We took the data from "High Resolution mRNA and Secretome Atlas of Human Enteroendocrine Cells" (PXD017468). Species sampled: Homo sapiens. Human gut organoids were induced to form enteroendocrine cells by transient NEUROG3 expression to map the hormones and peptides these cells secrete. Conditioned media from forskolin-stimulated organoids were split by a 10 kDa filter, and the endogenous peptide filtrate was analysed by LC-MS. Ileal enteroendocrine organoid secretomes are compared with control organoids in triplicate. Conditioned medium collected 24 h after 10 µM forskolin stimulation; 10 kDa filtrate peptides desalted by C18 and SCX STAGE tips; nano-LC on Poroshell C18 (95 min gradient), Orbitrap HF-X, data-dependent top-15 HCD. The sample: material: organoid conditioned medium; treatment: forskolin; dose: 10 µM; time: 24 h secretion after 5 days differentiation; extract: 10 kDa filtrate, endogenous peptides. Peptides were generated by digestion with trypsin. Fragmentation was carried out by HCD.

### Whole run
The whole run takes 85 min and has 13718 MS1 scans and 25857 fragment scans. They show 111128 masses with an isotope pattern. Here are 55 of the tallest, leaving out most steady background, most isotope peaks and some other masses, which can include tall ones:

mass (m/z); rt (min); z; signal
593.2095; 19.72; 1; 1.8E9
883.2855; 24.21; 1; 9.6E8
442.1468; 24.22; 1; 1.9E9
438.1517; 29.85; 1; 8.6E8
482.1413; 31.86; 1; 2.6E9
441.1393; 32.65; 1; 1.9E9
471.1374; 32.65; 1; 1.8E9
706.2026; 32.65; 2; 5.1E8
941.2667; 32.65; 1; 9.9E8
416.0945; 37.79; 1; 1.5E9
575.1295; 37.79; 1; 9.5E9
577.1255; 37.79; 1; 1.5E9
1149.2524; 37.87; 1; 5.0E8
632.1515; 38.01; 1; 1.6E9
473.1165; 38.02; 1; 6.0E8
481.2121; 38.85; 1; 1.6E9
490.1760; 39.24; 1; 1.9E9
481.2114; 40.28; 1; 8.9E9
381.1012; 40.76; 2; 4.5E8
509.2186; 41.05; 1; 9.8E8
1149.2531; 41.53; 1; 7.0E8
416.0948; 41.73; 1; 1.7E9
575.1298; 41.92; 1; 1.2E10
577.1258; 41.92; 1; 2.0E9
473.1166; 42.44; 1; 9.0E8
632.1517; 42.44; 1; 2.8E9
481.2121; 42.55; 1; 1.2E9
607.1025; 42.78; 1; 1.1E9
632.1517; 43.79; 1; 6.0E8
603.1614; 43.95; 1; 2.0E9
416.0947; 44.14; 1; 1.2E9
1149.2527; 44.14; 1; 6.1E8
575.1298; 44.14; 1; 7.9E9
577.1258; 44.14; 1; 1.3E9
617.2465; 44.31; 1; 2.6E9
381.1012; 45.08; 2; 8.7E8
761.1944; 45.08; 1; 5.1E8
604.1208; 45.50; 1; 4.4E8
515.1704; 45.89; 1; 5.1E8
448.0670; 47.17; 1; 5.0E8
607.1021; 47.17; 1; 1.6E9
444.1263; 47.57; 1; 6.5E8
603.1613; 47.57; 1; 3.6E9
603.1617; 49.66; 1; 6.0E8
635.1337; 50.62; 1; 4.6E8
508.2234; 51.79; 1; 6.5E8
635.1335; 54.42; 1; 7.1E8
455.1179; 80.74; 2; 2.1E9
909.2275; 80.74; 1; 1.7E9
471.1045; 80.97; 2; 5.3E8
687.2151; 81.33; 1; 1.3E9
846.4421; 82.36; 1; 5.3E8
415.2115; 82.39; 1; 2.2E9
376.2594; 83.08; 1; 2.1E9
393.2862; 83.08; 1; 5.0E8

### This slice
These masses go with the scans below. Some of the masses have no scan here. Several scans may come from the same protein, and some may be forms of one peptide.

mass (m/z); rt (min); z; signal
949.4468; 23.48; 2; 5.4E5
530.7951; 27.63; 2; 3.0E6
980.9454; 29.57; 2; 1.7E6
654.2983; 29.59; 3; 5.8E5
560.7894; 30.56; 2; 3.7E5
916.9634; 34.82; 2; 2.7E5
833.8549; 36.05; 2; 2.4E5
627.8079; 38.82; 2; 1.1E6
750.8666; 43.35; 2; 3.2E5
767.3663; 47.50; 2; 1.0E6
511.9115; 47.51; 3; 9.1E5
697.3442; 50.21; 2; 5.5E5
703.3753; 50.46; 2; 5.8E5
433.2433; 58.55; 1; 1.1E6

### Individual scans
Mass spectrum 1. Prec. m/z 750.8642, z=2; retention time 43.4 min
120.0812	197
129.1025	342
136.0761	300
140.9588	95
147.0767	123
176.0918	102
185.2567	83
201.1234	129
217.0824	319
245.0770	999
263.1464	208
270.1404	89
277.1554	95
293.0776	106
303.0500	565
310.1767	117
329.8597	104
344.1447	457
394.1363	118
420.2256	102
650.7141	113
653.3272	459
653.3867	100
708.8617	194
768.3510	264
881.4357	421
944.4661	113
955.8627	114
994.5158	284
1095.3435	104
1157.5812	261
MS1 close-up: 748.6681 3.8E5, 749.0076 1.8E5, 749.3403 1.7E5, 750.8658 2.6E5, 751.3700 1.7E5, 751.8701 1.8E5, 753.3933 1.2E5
Peaks accounted for:
y(1)-H2O: 129.1025
imm Y: 136.0761
a(2): 217.0824
b(2): 245.0770
int. YL: 277.1554
y(2): 310.1767
b(3): 344.1447
y(3)-H2O: 420.2256
y(6): 653.3272
y(7): 768.3510
y(8): 881.4357
y(9): 994.5158
y(10): 1157.5812
Likeliest peptide: DEVYLIDSGAQYK
Assignment confidence: secure, 99%
From: Xaa-Pro aminopeptidase 1 (XPNPEP1, Q9NQW7)

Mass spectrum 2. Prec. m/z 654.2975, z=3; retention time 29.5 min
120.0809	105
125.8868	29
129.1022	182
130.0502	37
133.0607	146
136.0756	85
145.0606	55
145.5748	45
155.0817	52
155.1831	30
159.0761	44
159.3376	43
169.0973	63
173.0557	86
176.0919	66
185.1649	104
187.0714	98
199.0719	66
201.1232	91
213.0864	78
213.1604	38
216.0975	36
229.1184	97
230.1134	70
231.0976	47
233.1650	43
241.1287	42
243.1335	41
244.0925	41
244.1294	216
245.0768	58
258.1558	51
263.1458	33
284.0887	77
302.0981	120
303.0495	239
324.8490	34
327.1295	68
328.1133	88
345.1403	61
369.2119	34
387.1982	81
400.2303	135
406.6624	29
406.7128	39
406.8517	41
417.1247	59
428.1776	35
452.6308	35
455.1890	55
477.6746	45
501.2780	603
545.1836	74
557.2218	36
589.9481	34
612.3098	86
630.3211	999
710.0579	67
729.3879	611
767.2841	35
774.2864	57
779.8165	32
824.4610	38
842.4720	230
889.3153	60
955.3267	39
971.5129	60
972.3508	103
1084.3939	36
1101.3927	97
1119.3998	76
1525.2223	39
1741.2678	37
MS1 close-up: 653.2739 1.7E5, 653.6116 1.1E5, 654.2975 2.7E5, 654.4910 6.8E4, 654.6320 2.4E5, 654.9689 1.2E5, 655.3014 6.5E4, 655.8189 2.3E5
Peaks accounted for:
a(2): 145.0606
int. GE-CO: 159.0761
int. PA: 169.0973
b(2): 173.0557
int. LV-CO: 185.1649
int. GE: 187.0714
int. VE-CO: 201.1232
int. TE-H2O: 213.0864
int. LV: 213.1604
int. DQ-CO: 216.0975
int. VE: 229.1184
int. QT: 230.1134
int. TE: 231.0976
int. EL: 243.1335
int. DQ: 244.0925
y(3): 244.1294
int. ED: 245.0768
int. TR: 258.1558
b(3)-H2O: 284.0887
b(3): 302.0981
int. DQT-H2O: 327.1295
int. DQT: 345.1403
int. ETR: 387.1982
y(4): 400.2303
b(4): 417.1247
y(5): 501.2780
b(5): 545.1836
y(6)-H2O: 612.3098
y(6): 630.3211
y(7): 729.3879
b(7): 774.2864
y(8)-H2O: 824.4610
y(8): 842.4720
b(8): 889.3153
y(9): 971.5129
b(9)-H2O: 972.3508
b(10)-H2O: 1101.3927
b(10): 1119.3998
Likeliest peptide: DGEDQTQDTELVETRPAG
Assignment confidence: secure, 99%
From: HLA class I histocompatibility antigen, A alpha chain (HLA-A, P04439) (or a close relative)

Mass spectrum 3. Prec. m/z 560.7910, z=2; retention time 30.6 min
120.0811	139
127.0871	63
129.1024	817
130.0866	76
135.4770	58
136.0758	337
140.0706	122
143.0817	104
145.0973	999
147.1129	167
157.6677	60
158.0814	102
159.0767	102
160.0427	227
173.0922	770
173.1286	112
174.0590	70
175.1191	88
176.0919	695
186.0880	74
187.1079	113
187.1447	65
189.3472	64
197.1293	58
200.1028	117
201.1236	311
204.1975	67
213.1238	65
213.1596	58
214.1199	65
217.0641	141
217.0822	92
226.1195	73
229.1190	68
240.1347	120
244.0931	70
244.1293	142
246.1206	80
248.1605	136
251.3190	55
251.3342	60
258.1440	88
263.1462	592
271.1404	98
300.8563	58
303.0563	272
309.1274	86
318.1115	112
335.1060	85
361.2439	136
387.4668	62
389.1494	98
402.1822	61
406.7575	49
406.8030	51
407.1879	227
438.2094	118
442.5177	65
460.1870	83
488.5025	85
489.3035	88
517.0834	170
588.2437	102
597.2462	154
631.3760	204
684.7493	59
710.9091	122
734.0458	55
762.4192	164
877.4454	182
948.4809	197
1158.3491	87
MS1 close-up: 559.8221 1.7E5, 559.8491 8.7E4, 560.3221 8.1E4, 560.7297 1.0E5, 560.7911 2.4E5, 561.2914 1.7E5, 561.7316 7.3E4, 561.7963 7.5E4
Peaks accounted for:
y(1)-H2O: 129.1024
y(1)-NH3: 130.0866
a(2): 145.0973
y(1): 147.1129
b(2): 173.0922
b(3)-H2O: 226.1195
b(3): 244.1293
y(2): 248.1605
int. AAQ: 271.1404
int. ADM: 318.1115
y(3): 361.2439
int. AADM: 389.1494
int. MAAQ: 402.1822
y(4): 489.3035
y(6): 631.3760
y(7): 762.4192
y(8): 877.4454
y(9): 948.4809
Likeliest peptide: TAADMAAQITK
Assignment confidence: secure, 99%
From: HLA class I histocompatibility antigen, A alpha chain (HLA-A, P04439) (or a close relative)

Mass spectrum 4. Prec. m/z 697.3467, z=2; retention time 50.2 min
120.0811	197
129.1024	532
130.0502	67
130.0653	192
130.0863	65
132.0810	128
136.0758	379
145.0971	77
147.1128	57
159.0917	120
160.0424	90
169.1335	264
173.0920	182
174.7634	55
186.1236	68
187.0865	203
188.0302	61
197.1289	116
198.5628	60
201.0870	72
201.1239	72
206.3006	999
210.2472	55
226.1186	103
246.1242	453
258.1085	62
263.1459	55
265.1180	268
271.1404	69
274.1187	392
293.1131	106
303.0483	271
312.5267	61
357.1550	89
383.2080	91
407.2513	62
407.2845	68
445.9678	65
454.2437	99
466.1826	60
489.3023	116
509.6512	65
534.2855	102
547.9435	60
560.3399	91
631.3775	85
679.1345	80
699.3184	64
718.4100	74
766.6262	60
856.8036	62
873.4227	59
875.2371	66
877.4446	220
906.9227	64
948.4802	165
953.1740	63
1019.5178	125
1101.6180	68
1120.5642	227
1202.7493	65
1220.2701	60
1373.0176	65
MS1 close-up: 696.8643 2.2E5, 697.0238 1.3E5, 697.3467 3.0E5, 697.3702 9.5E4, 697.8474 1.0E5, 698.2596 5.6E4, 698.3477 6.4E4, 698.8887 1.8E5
Compared with scan 3, the neutral mass is about 273.11 Da heavier. Recurring here: scan 3's y(1), y(4), y(6), y(8) and y(9).
Peaks accounted for:
y(1)-H2O: 129.1024
y(1)-NH3: 130.0863
y(1): 147.1128
imm W: 159.0917
a(2): 246.1242
int. AAD: 258.1085
int. AAQ: 271.1404
b(2): 274.1187
b(3)-H2O: 357.1550
y(4): 489.3023
y(5): 560.3399
y(6): 631.3775
y(8): 877.4446
y(9): 948.4802
y(10): 1019.5178
y(11): 1120.5642
Likeliest peptide: SWTAADMAAQITK
Assignment confidence: secure, 99%
From: HLA class I histocompatibility antigen, A alpha chain (HLA-A, P04439) (or a close relative)

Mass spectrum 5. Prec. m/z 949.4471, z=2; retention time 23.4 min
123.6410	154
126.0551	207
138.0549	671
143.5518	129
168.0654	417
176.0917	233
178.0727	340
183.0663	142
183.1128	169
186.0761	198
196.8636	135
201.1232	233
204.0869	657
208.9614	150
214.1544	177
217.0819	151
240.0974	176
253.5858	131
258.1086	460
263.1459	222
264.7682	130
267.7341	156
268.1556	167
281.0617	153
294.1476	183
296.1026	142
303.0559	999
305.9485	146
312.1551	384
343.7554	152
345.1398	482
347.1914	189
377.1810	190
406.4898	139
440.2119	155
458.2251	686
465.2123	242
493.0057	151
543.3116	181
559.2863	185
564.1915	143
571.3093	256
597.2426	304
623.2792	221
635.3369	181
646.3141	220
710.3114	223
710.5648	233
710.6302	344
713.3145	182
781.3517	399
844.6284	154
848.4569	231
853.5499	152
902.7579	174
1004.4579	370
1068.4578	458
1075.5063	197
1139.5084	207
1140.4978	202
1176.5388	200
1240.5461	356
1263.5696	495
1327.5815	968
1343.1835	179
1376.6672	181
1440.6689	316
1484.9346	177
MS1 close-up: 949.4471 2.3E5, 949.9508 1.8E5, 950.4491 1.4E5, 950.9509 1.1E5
Peaks accounted for:
b(2)-H2O: 183.1128
b(2): 201.1232
y(2): 294.1476
b(3)-H2O: 312.1551
int. SEQ: 345.1398
b(4)-H2O: 440.2119
b(4): 458.2251
y(4): 465.2123
a(5): 543.3116
y(6)-CH4SO: 559.2863
b(5): 571.3093
y(6): 623.2792
y(7)-CH4SO: 646.3141
y(7): 710.3114
y(8): 781.3517
y(11)-CH4SO: 1004.4579
y(11): 1068.4578
y(12)-CH4SO: 1075.5063
y(12): 1139.5084
y(13): 1240.5461
y(14): 1327.5815
y(15)-CH4SO: 1376.6672
y(15): 1440.6689
Likeliest peptide: LSEQISTAGTEASGTGNM[Oxidation]K
Assignment confidence: secure, 99%
From: Glycogen phosphorylase, liver form (PYGL, P06737) (or a close relative)

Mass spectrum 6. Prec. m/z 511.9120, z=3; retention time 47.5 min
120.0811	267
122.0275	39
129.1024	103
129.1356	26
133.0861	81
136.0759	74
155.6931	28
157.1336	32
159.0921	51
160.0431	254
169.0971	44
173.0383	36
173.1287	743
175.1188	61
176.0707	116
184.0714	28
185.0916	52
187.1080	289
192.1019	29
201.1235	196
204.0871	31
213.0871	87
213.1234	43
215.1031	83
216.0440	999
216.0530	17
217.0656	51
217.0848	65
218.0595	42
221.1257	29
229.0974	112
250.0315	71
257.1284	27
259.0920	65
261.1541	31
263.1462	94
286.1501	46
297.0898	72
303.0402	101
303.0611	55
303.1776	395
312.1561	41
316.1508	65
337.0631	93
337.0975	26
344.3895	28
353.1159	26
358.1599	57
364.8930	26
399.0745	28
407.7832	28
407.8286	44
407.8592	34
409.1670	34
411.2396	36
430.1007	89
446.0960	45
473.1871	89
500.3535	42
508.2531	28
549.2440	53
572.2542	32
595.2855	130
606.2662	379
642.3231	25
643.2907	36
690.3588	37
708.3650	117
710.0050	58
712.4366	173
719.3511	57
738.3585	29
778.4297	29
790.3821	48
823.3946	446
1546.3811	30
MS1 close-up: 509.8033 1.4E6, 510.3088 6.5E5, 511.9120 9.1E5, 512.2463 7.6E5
Peaks accounted for:
y(1): 175.1188
a(2): 187.1080
b(2): 215.1031
y(2)-NH3: 286.1501
y(2): 303.1776
a(3): 316.1508
int. VEE: 358.1599
b(4): 473.1871
y(4): 549.2440
b(5): 572.2542
y(5): 606.2662
b(6): 643.2907
y(6): 719.3511
y(7): 790.3821
Likeliest peptide: DVEEVATAIGMDQR
Assignment confidence: secure, 99%
From: UDP-glucose 6-dehydrogenase (UGDH, O60701)

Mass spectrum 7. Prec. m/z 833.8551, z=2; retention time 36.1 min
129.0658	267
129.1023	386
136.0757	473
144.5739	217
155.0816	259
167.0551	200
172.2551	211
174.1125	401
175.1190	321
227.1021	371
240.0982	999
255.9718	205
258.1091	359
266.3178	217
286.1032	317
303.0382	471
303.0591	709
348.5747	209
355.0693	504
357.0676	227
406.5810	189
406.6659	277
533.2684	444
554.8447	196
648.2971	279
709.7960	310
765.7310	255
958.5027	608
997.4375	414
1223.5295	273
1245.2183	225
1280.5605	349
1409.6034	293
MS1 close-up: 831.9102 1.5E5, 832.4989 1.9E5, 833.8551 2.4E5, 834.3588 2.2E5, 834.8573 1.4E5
Peaks accounted for:
imm Y: 136.0757
y(1): 175.1190
b(2)-H2O: 240.0982
b(2): 258.1091
y(4): 533.2684
y(5): 648.2971
y(7): 997.4375
y(9): 1223.5295
y(10): 1280.5605
y(11): 1409.6034
Likeliest peptide: EQEGPEYWDQETR
Assignment confidence: secure, 99%
From: HLA class I histocompatibility antigen, A alpha chain (HLA-A, P04439)

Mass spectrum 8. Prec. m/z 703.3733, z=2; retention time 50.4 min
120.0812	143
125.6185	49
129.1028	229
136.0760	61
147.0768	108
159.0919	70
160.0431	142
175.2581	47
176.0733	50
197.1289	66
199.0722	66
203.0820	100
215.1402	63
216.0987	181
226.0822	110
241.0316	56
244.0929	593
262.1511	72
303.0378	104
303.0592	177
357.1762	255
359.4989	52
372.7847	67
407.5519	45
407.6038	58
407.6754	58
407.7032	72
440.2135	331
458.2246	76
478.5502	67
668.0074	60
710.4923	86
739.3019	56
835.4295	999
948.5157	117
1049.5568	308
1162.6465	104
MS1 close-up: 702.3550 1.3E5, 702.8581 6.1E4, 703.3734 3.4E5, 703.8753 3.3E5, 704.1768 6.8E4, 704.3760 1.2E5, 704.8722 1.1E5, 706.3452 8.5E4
Peaks accounted for:
imm F: 120.0812
int. PV: 197.1289
int. IT: 215.1402
a(2): 216.0987
b(2)-H2O: 226.0822
b(2): 244.0929
y(2): 262.1511
b(3): 357.1762
b(4)-H2O: 440.2135
b(4): 458.2246
y(7): 835.4295
y(8): 948.5157
y(9): 1049.5568
y(10): 1162.6465
Likeliest peptide: NEITIPVTFESR
Assignment confidence: probable, 90%
From: Heat shock protein beta-1 (HSPB1, P04792)

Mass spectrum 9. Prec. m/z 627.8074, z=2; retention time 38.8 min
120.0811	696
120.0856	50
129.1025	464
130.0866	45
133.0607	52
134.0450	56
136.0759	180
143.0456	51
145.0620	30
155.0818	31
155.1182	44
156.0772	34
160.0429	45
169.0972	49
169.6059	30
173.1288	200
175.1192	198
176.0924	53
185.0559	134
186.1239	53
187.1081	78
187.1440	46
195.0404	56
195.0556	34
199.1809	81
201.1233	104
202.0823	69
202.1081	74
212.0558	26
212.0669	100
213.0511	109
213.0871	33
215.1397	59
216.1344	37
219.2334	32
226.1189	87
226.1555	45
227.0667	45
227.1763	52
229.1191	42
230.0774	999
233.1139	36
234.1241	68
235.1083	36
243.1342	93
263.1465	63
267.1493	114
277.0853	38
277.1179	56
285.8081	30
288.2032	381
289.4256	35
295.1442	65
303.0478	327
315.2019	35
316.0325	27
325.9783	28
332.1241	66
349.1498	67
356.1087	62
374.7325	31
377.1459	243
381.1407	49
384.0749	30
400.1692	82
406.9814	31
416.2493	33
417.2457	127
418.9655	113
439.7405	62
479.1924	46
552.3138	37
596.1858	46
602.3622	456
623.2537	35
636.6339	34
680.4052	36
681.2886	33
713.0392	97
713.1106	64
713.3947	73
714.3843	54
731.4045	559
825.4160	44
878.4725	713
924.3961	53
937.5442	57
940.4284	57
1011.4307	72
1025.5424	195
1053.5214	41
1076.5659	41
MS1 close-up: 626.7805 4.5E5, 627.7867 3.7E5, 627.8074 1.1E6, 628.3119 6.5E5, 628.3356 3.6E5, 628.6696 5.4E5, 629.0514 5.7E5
Peaks accounted for:
imm F: 120.0811
y(1): 175.1192
int. GK: 186.1239
a(2): 202.0823
b(2)-H2O: 212.0669
b(2)-NH3: 213.0511
int. EL-CO: 215.1397
b(2): 230.0774
int. EL: 243.1342
int. FF-CO: 267.1493
int. FE: 277.1179
y(2): 288.2032
int. FF: 295.1442
a(3): 349.1498
b(3): 377.1459
y(3): 417.2457
y(7) 2+: 439.7405
y(5): 602.3622
y(6)-H2O: 713.3947
y(6)-NH3: 714.3843
y(6): 731.4045
y(7): 878.4725
y(8): 1025.5424
Likeliest peptide: DNFFEGKELR
Assignment confidence: probable, 90%
From: Glycogen phosphorylase, liver form (PYGL, P06737) (or a close relative)

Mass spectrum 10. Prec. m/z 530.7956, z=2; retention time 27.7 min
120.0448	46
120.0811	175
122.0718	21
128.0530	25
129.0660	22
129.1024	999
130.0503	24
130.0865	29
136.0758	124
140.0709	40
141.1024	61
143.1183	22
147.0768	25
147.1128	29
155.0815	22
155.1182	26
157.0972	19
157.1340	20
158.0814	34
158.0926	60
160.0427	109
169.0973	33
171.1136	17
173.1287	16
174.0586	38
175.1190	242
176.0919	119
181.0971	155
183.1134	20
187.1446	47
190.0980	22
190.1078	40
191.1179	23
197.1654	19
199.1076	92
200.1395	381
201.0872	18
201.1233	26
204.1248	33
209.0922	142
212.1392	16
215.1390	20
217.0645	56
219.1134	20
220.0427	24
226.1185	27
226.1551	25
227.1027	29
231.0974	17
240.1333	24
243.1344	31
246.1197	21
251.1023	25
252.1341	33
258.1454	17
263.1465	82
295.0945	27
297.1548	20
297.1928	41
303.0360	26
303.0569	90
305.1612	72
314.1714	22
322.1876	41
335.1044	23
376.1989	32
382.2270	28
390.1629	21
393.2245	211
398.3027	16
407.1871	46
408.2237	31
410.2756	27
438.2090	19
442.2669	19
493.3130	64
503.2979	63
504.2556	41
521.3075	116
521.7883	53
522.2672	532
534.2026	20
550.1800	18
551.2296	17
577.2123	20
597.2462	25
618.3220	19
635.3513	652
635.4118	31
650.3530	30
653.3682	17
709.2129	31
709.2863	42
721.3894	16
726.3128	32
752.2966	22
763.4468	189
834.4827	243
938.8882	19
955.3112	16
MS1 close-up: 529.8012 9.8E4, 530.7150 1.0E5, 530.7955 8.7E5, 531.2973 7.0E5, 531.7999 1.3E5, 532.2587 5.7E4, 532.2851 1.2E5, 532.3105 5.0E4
Peaks accounted for:
imm F: 120.0811
int. PA-CO: 141.1024
y(1)-NH3: 158.0926
int. PA: 169.0973
y(1): 175.1190
int. AF-CO: 191.1179
a(2): 199.1076
int. AK: 200.1395
int. EA: 201.0872
b(2)-H2O: 209.0922
int. IE-CO: 215.1390
int. AF: 219.1134
b(2): 227.1027
int. IE: 243.1344
int. PAK: 297.1928
y(2)-NH3: 305.1612
int. IEA: 314.1714
y(2): 322.1876
y(3)-NH3: 376.1989
y(6) 2+: 382.2270
y(3): 393.2245
b(4)-H2O: 408.2237
int. PAKI: 410.2756
int. AKIE: 442.2669
y(4)-H2O: 504.2556
b(5)-H2O: 521.3075
p-H2O 2+: 521.7883
y(4): 522.2672
y(5)-NH3: 618.3220
y(5): 635.3513
b(6)-H2O: 650.3530
b(7)-H2O: 721.3894
y(6): 763.4468
y(7): 834.4827
Likeliest peptide: EPAKIEAFR
Assignment confidence: secure, 99%
From: Phosphoglycerate kinase 1 (PGK1, P00558)

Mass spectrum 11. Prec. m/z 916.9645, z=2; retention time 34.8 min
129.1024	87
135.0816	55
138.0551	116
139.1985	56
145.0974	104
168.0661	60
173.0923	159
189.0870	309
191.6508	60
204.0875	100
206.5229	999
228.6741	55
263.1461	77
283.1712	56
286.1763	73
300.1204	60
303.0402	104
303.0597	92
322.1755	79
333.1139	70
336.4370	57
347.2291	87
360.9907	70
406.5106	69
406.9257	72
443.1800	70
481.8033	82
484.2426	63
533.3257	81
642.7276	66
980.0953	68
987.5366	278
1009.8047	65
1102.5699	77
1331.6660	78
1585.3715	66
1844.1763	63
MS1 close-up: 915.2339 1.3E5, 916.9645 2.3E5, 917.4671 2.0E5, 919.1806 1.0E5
Peaks accounted for:
y(1)-H2O: 129.1024
a(2): 145.0974
b(2): 173.0923
b(3): 286.1763
y(3): 347.2291
b(5)-H2O: 484.2426
y(5): 533.3257
y(9): 987.5366
y(10): 1102.5699
y(12): 1331.6660
Likeliest peptide: TALSETQDPEEVSVTVK
Assignment confidence: probable, 90%
From: Clathrin heavy chain 1 (CLTC, Q00610)

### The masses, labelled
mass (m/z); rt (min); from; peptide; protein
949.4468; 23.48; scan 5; LSEQISTAGTEASGTGNM[Oxidation]K; PYGL (or a close relative)
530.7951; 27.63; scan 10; EPAKIEAFR; PGK1
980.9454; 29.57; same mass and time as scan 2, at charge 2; DGEDQTQDTELVETRPAG; HLA-A (or a close relative)
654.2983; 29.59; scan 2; DGEDQTQDTELVETRPAG; HLA-A (or a close relative)
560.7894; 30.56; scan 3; TAADMAAQITK; HLA-A (or a close relative)
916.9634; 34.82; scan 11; TALSETQDPEEVSVTVK; CLTC
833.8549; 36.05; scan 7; EQEGPEYWDQETR; HLA-A
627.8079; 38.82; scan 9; DNFFEGKELR; PYGL (or a close relative)
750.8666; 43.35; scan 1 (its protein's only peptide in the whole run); DEVYLIDSGAQYK; XPNPEP1 (rests on one peptide)
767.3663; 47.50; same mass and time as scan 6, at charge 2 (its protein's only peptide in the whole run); DVEEVATAIGMDQR; UGDH (rests on one peptide)
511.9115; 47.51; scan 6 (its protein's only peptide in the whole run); DVEEVATAIGMDQR; UGDH (rests on one peptide)
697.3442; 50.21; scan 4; SWTAADMAAQITK; HLA-A (or a close relative)
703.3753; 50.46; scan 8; NEITIPVTFESR; HSPB1
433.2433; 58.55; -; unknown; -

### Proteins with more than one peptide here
- Scans 2, 3, 4 and 7: 4 peptides of HLA class I histocompatibility antigen, A alpha chain (HLA-A, P04439). These scans cover residues 77-89, 156-168 and 244-261 of its 365 residues. 3 of the peptides could also come from a close relative.
- Scans 5 and 9: 2 peptides of Glycogen phosphorylase, liver form (PYGL, P06737). These scans cover residues 284-293 and 663-681 of its 847 residues. Each could also come from a close relative.